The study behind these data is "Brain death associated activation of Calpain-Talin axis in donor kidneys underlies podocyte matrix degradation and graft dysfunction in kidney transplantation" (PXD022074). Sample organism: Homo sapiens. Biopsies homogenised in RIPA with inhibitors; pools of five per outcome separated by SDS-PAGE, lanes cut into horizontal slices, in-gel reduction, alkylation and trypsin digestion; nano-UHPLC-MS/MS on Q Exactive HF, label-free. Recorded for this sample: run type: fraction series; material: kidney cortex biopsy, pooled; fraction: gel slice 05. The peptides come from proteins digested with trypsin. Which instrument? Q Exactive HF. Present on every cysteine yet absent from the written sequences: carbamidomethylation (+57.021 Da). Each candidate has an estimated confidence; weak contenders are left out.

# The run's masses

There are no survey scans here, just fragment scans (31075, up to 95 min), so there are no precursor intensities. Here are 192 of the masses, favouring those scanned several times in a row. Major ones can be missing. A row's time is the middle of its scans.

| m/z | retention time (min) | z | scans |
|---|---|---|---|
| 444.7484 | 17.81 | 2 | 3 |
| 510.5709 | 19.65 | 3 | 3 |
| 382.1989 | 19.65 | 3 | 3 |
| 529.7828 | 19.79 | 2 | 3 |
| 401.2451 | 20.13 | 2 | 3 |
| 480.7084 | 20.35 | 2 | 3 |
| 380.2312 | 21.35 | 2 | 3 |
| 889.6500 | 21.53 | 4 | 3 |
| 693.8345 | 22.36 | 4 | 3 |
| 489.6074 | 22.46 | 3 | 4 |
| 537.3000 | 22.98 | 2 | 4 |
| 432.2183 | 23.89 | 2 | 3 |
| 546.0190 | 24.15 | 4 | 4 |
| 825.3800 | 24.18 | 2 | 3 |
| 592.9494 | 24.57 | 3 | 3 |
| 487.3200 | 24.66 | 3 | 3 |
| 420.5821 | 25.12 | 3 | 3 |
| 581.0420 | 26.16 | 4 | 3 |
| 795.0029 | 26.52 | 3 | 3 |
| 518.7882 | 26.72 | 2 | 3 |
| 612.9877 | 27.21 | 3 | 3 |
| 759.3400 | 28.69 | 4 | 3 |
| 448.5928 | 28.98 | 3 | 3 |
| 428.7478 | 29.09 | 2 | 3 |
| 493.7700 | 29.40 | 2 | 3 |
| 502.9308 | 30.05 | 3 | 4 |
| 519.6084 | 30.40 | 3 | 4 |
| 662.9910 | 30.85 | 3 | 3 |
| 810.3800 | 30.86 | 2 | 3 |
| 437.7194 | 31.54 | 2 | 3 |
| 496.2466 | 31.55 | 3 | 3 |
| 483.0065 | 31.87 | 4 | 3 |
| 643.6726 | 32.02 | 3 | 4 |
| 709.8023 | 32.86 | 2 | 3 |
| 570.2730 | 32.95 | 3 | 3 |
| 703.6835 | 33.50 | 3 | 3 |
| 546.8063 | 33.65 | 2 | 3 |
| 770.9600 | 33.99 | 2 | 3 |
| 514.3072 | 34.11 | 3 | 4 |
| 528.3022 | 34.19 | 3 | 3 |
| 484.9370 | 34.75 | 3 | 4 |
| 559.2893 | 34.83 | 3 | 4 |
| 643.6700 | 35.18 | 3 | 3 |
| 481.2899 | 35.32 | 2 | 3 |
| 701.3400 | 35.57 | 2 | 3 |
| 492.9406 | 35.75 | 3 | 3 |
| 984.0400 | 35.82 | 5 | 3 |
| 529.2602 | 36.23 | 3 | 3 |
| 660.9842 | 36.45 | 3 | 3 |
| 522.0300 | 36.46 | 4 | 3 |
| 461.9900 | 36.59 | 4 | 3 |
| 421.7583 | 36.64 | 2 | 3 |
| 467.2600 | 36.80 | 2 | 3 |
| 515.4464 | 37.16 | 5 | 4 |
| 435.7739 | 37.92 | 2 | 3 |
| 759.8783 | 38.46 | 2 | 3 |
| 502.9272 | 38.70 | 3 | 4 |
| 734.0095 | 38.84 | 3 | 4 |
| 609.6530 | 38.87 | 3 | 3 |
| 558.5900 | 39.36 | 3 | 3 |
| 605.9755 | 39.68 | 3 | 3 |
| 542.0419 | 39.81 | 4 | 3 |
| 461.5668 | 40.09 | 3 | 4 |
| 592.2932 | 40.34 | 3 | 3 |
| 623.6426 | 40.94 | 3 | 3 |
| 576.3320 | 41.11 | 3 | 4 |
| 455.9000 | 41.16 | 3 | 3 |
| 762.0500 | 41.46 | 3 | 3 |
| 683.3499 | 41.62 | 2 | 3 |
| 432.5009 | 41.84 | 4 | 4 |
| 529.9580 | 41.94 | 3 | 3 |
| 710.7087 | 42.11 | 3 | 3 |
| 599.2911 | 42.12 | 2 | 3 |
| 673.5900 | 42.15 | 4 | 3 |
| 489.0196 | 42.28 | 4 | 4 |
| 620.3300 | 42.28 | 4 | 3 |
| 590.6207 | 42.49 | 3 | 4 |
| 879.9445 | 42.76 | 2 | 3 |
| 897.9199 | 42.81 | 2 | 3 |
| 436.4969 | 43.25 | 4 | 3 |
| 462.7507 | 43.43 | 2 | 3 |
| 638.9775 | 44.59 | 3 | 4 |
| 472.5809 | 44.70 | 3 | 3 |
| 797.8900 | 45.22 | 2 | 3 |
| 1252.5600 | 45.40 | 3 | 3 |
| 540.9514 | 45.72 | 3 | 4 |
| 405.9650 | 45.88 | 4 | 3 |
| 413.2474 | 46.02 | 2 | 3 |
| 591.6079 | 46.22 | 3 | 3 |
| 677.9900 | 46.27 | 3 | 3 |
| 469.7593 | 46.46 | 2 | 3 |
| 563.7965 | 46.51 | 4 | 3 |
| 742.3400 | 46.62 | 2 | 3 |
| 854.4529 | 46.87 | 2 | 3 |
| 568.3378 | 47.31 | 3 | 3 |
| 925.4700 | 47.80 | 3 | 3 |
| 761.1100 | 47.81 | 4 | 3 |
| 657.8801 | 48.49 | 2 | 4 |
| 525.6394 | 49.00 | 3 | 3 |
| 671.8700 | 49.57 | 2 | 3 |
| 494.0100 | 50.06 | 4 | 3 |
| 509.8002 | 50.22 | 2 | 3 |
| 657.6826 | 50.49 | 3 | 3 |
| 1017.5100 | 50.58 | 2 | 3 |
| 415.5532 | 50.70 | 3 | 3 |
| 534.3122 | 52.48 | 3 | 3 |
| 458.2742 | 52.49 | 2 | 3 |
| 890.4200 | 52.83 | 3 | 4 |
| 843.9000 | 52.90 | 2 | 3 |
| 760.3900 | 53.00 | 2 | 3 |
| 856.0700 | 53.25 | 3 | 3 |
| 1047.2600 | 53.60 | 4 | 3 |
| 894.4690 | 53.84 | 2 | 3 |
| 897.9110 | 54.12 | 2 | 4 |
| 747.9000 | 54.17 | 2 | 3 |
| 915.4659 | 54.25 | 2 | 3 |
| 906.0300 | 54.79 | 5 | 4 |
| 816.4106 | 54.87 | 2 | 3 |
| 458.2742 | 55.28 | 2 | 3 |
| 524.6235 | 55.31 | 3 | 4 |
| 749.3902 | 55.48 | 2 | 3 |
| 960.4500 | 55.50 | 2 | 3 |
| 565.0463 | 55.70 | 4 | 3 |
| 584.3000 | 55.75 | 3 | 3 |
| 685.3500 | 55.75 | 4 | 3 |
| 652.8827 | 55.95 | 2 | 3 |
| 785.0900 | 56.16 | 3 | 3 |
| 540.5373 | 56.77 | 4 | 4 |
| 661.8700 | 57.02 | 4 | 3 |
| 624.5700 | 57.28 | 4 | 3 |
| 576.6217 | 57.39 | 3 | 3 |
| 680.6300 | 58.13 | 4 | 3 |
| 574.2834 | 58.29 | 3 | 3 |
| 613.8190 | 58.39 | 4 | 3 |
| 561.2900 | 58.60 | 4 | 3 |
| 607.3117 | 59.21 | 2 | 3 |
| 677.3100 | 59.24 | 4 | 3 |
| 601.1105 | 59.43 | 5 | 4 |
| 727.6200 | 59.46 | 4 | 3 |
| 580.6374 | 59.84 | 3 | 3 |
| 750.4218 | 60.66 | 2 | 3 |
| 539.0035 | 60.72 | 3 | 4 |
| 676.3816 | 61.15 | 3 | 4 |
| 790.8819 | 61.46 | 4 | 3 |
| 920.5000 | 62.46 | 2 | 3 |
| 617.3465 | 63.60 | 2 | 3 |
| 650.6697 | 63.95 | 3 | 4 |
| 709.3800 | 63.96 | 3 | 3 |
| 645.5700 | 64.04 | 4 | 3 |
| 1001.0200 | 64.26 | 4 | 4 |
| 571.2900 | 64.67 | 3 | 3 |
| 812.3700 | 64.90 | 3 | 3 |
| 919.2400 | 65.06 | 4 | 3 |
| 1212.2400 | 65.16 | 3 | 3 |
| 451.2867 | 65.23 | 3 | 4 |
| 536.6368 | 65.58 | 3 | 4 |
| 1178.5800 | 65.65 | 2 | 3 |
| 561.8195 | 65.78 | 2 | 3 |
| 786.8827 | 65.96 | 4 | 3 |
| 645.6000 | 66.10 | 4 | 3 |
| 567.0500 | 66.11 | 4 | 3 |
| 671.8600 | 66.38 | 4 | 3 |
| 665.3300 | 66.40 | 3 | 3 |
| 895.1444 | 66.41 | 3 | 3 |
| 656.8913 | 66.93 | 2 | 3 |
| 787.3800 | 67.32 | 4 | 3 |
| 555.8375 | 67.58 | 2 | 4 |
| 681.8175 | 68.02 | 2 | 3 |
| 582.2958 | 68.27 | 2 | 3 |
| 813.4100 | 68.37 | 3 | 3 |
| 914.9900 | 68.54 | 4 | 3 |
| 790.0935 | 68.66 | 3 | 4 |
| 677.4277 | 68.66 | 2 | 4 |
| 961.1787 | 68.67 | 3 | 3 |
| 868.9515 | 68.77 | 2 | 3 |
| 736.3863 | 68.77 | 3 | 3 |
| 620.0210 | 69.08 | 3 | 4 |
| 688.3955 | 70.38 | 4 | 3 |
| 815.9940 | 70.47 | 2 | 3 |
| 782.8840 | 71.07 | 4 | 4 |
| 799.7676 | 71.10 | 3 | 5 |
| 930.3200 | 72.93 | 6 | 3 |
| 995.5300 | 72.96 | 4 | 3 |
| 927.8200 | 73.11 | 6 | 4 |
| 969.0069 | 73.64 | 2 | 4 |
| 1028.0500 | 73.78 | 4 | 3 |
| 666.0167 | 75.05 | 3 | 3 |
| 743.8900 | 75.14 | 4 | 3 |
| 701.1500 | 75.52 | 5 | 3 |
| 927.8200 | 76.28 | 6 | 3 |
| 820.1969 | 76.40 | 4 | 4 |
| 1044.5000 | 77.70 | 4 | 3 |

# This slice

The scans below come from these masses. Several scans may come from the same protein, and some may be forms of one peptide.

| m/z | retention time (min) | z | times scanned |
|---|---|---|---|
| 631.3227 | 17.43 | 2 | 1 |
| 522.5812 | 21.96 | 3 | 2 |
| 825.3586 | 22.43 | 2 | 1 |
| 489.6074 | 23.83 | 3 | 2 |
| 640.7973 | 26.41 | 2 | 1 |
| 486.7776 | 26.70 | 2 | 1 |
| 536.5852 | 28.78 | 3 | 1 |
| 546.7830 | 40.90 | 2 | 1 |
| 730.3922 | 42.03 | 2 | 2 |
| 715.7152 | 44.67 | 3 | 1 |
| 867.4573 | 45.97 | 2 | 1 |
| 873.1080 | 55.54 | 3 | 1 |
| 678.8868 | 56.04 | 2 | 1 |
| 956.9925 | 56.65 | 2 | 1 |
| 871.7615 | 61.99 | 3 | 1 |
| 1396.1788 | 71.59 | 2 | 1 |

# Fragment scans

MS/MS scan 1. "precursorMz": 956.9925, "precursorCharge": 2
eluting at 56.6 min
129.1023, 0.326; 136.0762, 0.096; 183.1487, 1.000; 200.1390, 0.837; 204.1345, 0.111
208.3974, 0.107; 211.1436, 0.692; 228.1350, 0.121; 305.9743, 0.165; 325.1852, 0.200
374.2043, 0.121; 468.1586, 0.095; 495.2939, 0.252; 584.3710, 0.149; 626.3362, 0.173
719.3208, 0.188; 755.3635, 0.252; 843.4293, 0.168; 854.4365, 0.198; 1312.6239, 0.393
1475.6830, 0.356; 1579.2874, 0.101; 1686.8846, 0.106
Candidate peptides:
1. NLPIYSEEIVEMYKGK (0.99)
Marked peaks:
- y1-H2O, 129.1023
- imm. Y, 136.0762
- int LP-CO, 183.1487
- a2, 200.1390
- y2, 204.1345
- int LP, 211.1436
- b2, 228.1350
- b3, 325.1852
- int PIY, 374.2043
- y4, 495.2939
- y5, 626.3362
- int PIYSEE, 719.3208
- y6, 755.3635
- y14²⁺, 843.4293
- y7, 854.4365
- y11, 1312.6239
- y12, 1475.6830

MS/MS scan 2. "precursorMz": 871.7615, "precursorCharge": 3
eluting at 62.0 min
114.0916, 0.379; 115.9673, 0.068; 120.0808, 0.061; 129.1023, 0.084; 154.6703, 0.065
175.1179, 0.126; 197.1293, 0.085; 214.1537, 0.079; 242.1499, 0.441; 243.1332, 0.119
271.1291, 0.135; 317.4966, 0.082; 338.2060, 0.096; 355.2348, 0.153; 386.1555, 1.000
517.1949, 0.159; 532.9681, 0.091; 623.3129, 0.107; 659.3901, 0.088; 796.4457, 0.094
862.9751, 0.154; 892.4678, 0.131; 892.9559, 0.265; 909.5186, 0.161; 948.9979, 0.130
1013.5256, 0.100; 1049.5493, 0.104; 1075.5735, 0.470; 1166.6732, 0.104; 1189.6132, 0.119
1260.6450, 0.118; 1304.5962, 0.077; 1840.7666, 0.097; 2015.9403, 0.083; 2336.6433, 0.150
Candidate peptides:
1. [+42.0106]-VEDMAELTCLNEASVLHNLKER (0.85)
2. another sequence or form (0.15)
Marked peaks:
- a1, 114.0916
- y1, 175.1179
- a2, 243.1332
- b2, 271.1291
- b3, 386.1555
- b4, 517.1949
- y5, 659.3901
- y6, 796.4457
- y15²⁺, 892.4678
- y7, 909.5186
- y16²⁺, 948.9979
- y17²⁺, 1013.5256
- y10, 1166.6732

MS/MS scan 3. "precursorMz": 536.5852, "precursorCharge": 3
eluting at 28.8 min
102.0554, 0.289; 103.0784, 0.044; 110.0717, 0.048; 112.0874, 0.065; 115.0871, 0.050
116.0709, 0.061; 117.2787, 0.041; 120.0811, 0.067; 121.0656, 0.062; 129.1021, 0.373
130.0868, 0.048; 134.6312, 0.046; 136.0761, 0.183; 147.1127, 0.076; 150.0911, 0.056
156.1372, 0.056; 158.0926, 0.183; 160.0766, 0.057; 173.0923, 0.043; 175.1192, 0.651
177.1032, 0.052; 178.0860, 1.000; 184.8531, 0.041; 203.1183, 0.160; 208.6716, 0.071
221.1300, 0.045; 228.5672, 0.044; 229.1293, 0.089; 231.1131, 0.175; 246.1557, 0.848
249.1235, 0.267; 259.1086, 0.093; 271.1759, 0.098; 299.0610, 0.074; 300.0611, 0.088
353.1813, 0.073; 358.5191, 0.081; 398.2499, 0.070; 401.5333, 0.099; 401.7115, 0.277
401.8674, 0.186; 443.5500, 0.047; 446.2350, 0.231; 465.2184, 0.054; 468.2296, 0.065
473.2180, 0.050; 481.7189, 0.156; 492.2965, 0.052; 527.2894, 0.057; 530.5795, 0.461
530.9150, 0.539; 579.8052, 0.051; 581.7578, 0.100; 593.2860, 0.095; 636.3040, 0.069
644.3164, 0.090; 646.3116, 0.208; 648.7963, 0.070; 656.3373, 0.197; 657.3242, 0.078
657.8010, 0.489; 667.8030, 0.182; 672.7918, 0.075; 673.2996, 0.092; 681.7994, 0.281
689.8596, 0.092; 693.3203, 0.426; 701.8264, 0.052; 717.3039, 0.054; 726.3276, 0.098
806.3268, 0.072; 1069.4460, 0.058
Candidate peptides:
1. [+42.0106]-YAEERDRAEAEAR (0.85)
2. another sequence or form (0.15)
Marked peaks:
- imm. E, 102.0554
- imm. R-NH3, 112.0874
- imm. Y, 136.0761
- y1-NH3, 158.0926
- y1, 175.1192
- a1, 178.0860
- y2-NH3, 229.1293
- y2, 246.1557
- a2, 249.1235
- b2-H2O, 259.1086
- y10³⁺, 401.5333
- y7²⁺, 401.7115
- y4, 446.2350
- y12³⁺, 468.2296
- b7²⁺, 481.7189
- precursor-H2O³⁺, 530.5795
- precursor-NH3³⁺, 530.9150
- b9²⁺, 581.7578
- y10-NH3²⁺, 593.2860
- y6, 646.3116
- y11-NH3²⁺, 657.8010
- b11-H2O²⁺, 672.7918
- b5-H2O, 673.2996
- b11²⁺, 681.7994
- y12-NH3²⁺, 693.3203
- y12²⁺, 701.8264
- b6, 806.3268

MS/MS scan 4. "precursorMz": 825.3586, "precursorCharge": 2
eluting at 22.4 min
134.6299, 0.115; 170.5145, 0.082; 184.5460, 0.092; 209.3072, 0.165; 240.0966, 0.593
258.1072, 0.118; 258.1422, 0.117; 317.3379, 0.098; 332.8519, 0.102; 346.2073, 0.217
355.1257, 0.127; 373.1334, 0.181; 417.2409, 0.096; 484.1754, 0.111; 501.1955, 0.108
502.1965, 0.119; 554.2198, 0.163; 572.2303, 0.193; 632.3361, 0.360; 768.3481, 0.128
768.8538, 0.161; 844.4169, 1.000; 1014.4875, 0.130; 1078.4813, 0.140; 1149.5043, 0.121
Candidate peptides:
1. [+42.0106]-NTDQASM[+15.9949]PDNTAAQK (0.85)
2. another sequence or form (0.15)
Marked peaks:
- b2-H2O, 240.0966
- b2, 258.1072
- y2-NH3, 258.1422
- y3, 346.2073
- b3-H2O, 355.1257
- b3, 373.1334
- y4, 417.2409
- b4, 501.1955
- b5-H2O, 554.2198
- b5, 572.2303
- y6, 632.3361
- y8, 844.4169
- y10-CH4SO, 1014.4875
- y10, 1078.4813
- y11, 1149.5043

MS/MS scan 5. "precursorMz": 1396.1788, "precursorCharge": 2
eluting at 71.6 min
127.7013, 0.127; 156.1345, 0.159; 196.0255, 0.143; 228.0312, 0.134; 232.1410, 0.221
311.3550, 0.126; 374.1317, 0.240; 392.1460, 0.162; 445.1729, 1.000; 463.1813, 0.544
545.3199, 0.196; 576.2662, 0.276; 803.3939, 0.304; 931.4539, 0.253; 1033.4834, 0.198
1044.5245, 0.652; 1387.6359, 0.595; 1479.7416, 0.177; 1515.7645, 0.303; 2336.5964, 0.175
Candidate peptides:
1. [+42.0106]-DFSALESQLQDTQELLQEENRQK (0.40)
2. another sequence or form (0.60)
Marked peaks:
- b3-H2O, 374.1317
- b3, 392.1460
- b4-H2O, 445.1729
- b4, 463.1813
- y4, 545.3199
- b5, 576.2662
- y6, 803.3939
- y7, 931.4539
- b9, 1033.4834
- y8, 1044.5245
- precursor-NH3²⁺, 1387.6359
- y12, 1515.7645

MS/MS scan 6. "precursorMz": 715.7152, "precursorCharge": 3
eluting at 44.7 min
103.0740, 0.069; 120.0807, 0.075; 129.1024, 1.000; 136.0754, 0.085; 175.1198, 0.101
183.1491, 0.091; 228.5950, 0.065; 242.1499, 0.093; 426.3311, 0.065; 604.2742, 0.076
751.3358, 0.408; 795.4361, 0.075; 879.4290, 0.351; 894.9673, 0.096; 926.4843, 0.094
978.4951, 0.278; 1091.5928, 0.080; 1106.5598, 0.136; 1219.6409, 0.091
Candidate peptides:
1. KVEAQLQELQVKFNEGER (0.90)
Marked peaks:
- imm. F, 120.0807
- y1, 175.1198
- int QL, 242.1499
- y5, 604.2742
- y6, 751.3358
- y7, 879.4290
- y15²⁺, 894.9673
- b8, 926.4843
- y8, 978.4951
- y9, 1106.5598
- y10, 1219.6409

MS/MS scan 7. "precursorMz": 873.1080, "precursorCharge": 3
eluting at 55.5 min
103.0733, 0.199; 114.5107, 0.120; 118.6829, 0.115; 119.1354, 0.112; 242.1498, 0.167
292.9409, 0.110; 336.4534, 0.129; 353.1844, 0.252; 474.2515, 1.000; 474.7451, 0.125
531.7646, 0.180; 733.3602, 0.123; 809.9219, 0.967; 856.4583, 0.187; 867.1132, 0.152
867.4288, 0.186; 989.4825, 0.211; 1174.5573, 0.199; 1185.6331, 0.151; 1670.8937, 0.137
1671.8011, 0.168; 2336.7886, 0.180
Candidate peptides:
1. IRELESQISELQEDLESERASR (0.90)
Marked peaks:
- int QI, 242.1498
- y6²⁺, 353.1844
- y8²⁺, 474.2515
- y9²⁺, 531.7646
- b7, 856.4583
- precursor-H2O³⁺, 867.1132
- precursor-NH3³⁺, 867.4288
- y20²⁺, 1174.5573
- b10, 1185.6331

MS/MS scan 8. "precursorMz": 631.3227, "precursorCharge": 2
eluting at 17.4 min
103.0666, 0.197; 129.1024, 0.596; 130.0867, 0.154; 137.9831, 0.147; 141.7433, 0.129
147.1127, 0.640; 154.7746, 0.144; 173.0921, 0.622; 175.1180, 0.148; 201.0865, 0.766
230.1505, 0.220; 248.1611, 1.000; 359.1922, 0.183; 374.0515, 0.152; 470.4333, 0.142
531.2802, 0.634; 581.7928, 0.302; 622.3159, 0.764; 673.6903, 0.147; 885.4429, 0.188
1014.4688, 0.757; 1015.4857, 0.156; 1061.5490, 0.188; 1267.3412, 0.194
Candidate peptides:
1. AEAEAREKETK (0.90)
Marked peaks:
- y1-H2O, 129.1024
- y1-NH3, 130.0867
- y1, 147.1127
- a2, 173.0921
- b2, 201.0865
- y2-H2O, 230.1505
- y2, 248.1611
- y3-H2O, 359.1922
- y9²⁺, 531.2802
- precursor-H2O²⁺, 622.3159
- b8, 885.4429
- b9, 1014.4688
- y9, 1061.5490

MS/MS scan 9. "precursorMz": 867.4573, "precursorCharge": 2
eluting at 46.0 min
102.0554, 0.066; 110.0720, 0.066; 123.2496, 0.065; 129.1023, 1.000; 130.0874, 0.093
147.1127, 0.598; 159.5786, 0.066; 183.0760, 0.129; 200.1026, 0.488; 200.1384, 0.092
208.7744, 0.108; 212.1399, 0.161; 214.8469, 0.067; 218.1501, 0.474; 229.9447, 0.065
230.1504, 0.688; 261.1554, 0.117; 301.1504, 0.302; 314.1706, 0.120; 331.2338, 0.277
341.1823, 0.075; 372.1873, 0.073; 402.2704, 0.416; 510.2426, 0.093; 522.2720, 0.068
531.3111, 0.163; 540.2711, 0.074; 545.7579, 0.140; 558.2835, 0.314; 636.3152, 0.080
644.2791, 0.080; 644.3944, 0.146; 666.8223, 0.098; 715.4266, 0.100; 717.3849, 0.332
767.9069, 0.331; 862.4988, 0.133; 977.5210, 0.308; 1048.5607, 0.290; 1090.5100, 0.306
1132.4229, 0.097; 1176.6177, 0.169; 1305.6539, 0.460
Candidate peptides:
1. AQTKEQADFALEALAK (0.50)
2. AQTKEQADFAIEALAK (0.50)
The sequence fits with Ile and with Leu.
Marked peaks (best match):
- imm. E, 102.0554
- y1-H2O, 129.1023
- y1-NH3, 130.0874
- y1, 147.1127
- b2-NH3, 183.0760
- b2, 200.1026
- y2-H2O, 200.1384
- int TK-H2O, 212.1399
- y2, 218.1501
- int TK, 230.1504
- b3, 301.1504
- int ALE, 314.1706
- y3, 331.2338
- y4, 402.2704
- b9²⁺, 510.2426
- y5, 531.3111
- b5-H2O, 540.2711
- b10²⁺, 545.7579
- b5, 558.2835
- y6, 644.3944
- b12²⁺, 666.8223
- y7, 715.4266
- y13²⁺, 717.3849
- y14²⁺, 767.9069
- y8, 862.4988
- y9, 977.5210
- y10, 1048.5607
- b10, 1090.5100
- y11, 1176.6177
- y12, 1305.6539

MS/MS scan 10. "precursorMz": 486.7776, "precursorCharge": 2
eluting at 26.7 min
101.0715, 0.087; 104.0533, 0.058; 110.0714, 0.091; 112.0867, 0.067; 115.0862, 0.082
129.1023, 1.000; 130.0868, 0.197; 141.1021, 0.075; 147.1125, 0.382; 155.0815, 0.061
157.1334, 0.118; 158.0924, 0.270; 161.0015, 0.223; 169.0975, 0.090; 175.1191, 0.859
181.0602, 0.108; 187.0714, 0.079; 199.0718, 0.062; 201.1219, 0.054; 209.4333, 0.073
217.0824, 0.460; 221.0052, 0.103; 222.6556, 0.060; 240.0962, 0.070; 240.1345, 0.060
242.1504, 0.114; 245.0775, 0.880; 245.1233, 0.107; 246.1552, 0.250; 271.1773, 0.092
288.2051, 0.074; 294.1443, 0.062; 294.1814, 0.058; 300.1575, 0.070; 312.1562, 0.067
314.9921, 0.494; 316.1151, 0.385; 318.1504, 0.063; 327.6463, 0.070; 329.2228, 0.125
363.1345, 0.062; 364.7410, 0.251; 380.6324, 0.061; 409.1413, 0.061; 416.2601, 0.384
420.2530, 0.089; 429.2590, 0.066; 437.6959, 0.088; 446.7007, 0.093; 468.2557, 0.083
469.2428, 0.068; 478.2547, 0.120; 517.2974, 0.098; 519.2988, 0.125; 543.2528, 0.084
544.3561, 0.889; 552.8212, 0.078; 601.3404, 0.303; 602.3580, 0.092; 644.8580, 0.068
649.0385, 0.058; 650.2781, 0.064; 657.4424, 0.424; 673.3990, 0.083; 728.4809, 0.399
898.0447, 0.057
Candidate peptides:
1. DEAIKQLR (0.99)
Marked peaks:
- imm. Q, 101.0715
- imm. R-NH3, 112.0867
- y1-NH3, 158.0924
- y1, 175.1191
- a2, 217.0824
- int QL, 242.1504
- b2, 245.0775
- y2-NH3, 271.1773
- y2, 288.2051
- b3, 316.1151
- y5²⁺, 329.2228
- y6²⁺, 364.7410
- y3, 416.2601
- y7-H2O²⁺, 420.2530
- y7²⁺, 429.2590
- precursor-NH3²⁺, 478.2547
- y4, 544.3561
- y5, 657.4424
- y6, 728.4809

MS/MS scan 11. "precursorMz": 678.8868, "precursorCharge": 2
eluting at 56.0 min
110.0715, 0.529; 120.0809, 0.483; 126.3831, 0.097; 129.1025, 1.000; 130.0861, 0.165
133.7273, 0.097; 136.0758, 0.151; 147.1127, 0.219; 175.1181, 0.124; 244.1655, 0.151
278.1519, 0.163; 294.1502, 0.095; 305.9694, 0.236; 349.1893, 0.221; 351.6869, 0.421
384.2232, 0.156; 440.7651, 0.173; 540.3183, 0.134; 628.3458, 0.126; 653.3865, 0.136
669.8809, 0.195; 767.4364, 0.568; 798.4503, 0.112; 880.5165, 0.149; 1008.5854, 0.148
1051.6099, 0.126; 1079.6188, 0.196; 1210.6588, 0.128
Candidate peptides:
1. [+42.0106]-LRLEVNLQAMK (0.45)
2. another sequence or form (0.55)
Marked peaks:
- y1-H2O, 129.1025
- y1-NH3, 130.0861
- y1, 147.1127
- y2, 278.1519
- y3, 349.1893
- b6²⁺, 384.2232
- b7²⁺, 440.7651
- b9²⁺, 540.3183
- b5, 653.3865
- precursor-H2O²⁺, 669.8809
- b6, 767.4364
- b7, 880.5165
- b8, 1008.5854
- b9, 1079.6188
- b10, 1210.6588

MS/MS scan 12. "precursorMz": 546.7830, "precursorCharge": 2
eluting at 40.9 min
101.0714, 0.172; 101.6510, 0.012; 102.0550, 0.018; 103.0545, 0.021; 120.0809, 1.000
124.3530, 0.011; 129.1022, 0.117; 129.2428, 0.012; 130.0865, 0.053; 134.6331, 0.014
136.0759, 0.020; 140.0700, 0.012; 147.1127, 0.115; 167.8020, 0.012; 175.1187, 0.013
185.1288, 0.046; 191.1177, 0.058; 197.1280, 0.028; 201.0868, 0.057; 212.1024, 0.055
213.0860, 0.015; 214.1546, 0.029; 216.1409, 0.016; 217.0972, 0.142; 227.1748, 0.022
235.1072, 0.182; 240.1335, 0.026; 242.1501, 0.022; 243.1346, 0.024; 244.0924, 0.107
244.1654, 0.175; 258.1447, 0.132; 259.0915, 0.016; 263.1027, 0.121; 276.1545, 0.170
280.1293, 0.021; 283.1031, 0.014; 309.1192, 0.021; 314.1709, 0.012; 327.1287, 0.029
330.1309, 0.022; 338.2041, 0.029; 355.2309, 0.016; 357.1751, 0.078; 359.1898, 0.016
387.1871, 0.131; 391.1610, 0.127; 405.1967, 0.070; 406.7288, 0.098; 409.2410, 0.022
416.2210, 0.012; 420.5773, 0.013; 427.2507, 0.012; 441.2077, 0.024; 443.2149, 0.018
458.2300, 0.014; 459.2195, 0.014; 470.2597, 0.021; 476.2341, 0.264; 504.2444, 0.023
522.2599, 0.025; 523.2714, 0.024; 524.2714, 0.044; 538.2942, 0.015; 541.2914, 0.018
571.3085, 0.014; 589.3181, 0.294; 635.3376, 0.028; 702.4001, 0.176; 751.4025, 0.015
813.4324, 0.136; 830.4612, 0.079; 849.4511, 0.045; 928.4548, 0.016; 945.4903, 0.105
Candidate peptides:
1. FDQLLAEEK (0.99)
Marked peaks:
- imm. Q, 101.0714
- imm. E, 102.0550
- imm. F, 120.0809
- y1-H2O, 129.1022
- y1-NH3, 130.0865
- y1, 147.1127
- int LA, 185.1288
- int AE, 201.0868
- int QL-CO, 214.1546
- int LL, 227.1748
- a2, 235.1072
- int QL, 242.1501
- int DQ, 244.0924
- y2-H2O, 258.1447
- int EE, 259.0915
- b2, 263.1027
- y2, 276.1545
- int LAE, 314.1709
- int AEE, 330.1309
- int QLL, 355.2309
- int DQL, 357.1751
- y3-H2O, 387.1871
- b3, 391.1610
- y3, 405.1967
- y7-H2O²⁺, 406.7288
- int LAEE, 443.2149
- int DQLL, 470.2597
- y4, 476.2341
- b4, 504.2444
- y5-H2O, 571.3085
- y5, 589.3181
- y6, 702.4001
- y7-NH3, 813.4324
- y7, 830.4612
- y8, 945.4903

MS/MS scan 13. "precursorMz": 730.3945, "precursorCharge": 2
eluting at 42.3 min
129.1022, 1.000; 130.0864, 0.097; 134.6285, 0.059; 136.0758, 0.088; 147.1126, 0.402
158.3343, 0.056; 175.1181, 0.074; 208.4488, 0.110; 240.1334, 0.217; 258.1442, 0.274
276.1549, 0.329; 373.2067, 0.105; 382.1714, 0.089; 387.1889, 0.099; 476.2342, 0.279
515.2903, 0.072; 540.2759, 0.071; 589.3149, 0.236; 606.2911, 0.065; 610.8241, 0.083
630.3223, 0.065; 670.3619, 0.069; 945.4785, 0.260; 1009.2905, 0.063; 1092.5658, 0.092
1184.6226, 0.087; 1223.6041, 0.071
Relative to scan 12, this peptide measures about 367.22 Da heavier. Shared peaks include that scan's y1, y2, y4, y5 and y8. Shifted by that mass: that scan's b2 to 630.3223 (b5 here).
Candidate peptides:
1. [-17.0265]-QKKFDQLLAEEK (0.99)
Marked peaks:
- y1-H2O, 129.1022
- y1-NH3, 130.0864
- y1, 147.1126
- b2, 240.1334
- y2-H2O, 258.1442
- y2, 276.1549
- y3-H2O, 387.1889
- y4, 476.2342
- b4, 515.2903
- y5, 589.3149
- y10²⁺, 610.8241
- b5, 630.3223
- y8, 945.4785
- y9, 1092.5658
- b10, 1184.6226

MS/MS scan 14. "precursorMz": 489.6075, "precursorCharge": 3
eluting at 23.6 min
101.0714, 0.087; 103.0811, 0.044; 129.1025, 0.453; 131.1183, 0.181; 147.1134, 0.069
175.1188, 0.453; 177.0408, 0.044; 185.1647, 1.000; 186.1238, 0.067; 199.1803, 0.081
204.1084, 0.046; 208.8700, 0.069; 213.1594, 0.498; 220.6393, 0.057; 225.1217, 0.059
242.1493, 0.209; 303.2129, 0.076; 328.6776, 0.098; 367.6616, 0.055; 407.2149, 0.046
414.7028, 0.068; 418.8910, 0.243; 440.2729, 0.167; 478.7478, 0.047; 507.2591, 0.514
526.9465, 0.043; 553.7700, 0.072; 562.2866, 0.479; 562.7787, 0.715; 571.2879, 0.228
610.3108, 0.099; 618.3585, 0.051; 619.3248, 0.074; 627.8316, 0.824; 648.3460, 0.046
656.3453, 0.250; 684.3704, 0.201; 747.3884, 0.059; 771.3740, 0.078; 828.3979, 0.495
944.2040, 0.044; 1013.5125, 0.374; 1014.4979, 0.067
Candidate peptides:
1. VLLQGKGDSEHKR (0.99)
Marked peaks:
- imm. Q, 101.0714
- y1, 175.1188
- a2, 185.1647
- int GK, 186.1238
- b2, 213.1594
- y3²⁺, 220.6393
- int LQ, 242.1493
- y2, 303.2129
- y5²⁺, 328.6776
- y7²⁺, 414.7028
- y11³⁺, 418.8910
- y3, 440.2729
- y8²⁺, 478.7478
- y9²⁺, 507.2591
- y10-H2O²⁺, 562.2866
- y10-NH3²⁺, 562.7787
- y10²⁺, 571.2879
- y11²⁺, 627.8316
- y5, 656.3453
- y12²⁺, 684.3704
- y6, 771.3740
- y7, 828.3979
- y9, 1013.5125

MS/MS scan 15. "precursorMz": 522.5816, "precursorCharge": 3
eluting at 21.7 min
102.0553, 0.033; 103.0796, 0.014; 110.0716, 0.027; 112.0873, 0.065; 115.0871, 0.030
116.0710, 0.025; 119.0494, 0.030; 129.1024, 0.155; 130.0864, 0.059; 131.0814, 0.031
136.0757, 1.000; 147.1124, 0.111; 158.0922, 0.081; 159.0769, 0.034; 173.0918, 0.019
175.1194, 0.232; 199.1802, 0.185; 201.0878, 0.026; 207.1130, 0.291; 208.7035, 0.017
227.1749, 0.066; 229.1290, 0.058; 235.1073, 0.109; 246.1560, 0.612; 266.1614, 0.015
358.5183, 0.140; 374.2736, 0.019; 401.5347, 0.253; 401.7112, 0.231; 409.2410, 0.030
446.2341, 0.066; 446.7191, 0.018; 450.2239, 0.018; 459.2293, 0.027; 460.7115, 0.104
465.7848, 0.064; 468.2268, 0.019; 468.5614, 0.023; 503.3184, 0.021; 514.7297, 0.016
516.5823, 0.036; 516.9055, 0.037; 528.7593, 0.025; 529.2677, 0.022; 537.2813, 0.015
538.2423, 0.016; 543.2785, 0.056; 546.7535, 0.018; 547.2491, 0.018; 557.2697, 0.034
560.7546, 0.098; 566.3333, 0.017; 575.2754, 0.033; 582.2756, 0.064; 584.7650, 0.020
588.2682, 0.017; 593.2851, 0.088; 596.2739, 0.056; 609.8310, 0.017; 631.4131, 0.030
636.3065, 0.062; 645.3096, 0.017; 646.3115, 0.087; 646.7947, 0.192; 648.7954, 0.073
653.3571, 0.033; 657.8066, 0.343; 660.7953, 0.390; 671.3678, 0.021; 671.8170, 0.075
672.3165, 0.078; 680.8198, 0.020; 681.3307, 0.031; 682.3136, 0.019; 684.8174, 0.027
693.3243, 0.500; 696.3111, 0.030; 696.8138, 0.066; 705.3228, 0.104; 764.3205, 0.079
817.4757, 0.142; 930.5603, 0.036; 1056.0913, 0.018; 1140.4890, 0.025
Relative to scan 3, the neutral mass is about 42.01 Da lighter. Shared peaks include that scan's y1, y2, y4, y6, y7²⁺, y10³⁺ and y12³⁺. Moved by the same mass, divided by the ion's charge: that scan's b6 to 764.3205, b7²⁺ to 460.7115, b9²⁺ to 560.7546, b11²⁺ to 660.7953.
Candidate peptides:
1. YAEERDRAEAEAR (0.99)
Marked peaks:
- imm. E, 102.0553
- imm. R-NH3, 112.0873
- imm. Y, 136.0757
- y1-NH3, 158.0922
- int AE-CO, 173.0918
- y1, 175.1194
- int AE, 201.0878
- a2, 207.1130
- y2-NH3, 229.1290
- b2, 235.1073
- y2, 246.1560
- y10³⁺, 401.5347
- y7²⁺, 401.7112
- y4, 446.2341
- y8-H2O²⁺, 450.2239
- y8²⁺, 459.2293
- b7²⁺, 460.7115
- y12³⁺, 468.2268
- y12³⁺ isotope, 468.5614
- precursor-H2O³⁺, 516.5823
- precursor-NH3³⁺, 516.9055
- y9-NH3²⁺, 528.7593
- y9²⁺, 537.2813
- y5-H2O, 557.2697
- b9²⁺, 560.7546
- y5, 575.2754
- y10-NH3²⁺, 593.2851
- b10²⁺, 596.2739
- y6, 646.3115
- y11-NH3²⁺, 657.8066
- b11²⁺, 660.7953
- y12-NH3²⁺, 693.3243
- b12²⁺, 696.3111
- b6, 764.3205

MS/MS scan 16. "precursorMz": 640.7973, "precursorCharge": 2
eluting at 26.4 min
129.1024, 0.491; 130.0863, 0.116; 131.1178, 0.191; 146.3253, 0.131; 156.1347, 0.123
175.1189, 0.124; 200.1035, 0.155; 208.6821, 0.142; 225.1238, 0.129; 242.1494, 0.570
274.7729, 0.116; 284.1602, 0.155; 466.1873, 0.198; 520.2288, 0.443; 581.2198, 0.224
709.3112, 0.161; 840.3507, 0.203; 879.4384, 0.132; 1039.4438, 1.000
Candidate peptides:
1. LQAQMKDCMR (0.99)
Marked peaks:
- y1, 175.1189
- int QA, 200.1035
- b2-NH3, 225.1238
- b2, 242.1494
- y3, 466.1873
- y8²⁺, 520.2288
- y4, 581.2198
- y5, 709.3112
- y6, 840.3507
- y8, 1039.4438

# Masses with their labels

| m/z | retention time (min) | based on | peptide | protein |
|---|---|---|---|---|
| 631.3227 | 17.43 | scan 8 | AEAEAREKETK | MYH9 (or a close relative) |
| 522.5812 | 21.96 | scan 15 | YAEERDRAEAEAR | MYH9 (or a close relative) |
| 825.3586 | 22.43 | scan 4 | [+42.0106]-NTDQASM[+15.9949]PDNTAAQK | MYH9 (or a close relative) |
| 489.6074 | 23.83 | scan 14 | VLLQGKGDSEHKR | MYH9 |
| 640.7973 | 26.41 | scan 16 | LQAQMKDCMR | MYH9 |
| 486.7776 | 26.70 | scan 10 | DEAIKQLR | MYH9 |
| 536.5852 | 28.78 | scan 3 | [+42.0106]-YAEERDRAEAEAR | MYH9 (or a close relative) |
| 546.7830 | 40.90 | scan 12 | FDQLLAEEK | MYH9 (or a close relative) |
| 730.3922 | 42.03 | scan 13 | [-17.0265]-QKKFDQLLAEEK | MYH9 (or a close relative) |
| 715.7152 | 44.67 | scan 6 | KVEAQLQELQVKFNEGER | MYH9 |
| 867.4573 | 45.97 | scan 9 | AQTKEQADFALEALAK (I or L uncertain) | MYH9 (or a close relative) |
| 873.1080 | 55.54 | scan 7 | IRELESQISELQEDLESERASR | MYH9 |
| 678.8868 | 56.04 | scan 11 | [+42.0106]-LRLEVNLQAMK (only a guess) | MYH9, if the peptide is right |
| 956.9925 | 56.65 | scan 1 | NLPIYSEEIVEMYKGK | MYH9 |
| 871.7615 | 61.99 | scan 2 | [+42.0106]-VEDMAELTCLNEASVLHNLKER | MYH9 |
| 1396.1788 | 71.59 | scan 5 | [+42.0106]-DFSALESQLQDTQELLQEENRQK (only a guess) | MYH9, if the peptide is right |

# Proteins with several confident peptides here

- Scans 1, 2, 3, 4, 6, 7, 8, 9, 10, 12, 13, 14, 15 and 16: 13 peptides of Myosin-9 (MYH9, P35579). These scans cover residues 83-104, 126-141, 359-373, 404-419, 1106-1127, 1235-1247, 1249-1266, 1443-1454, 1460-1477, 1634-1641 and 1643-1652 of its 1960 residues. 6 of the peptides could also come from a close relative. Scans 5 and 11 may belong here too.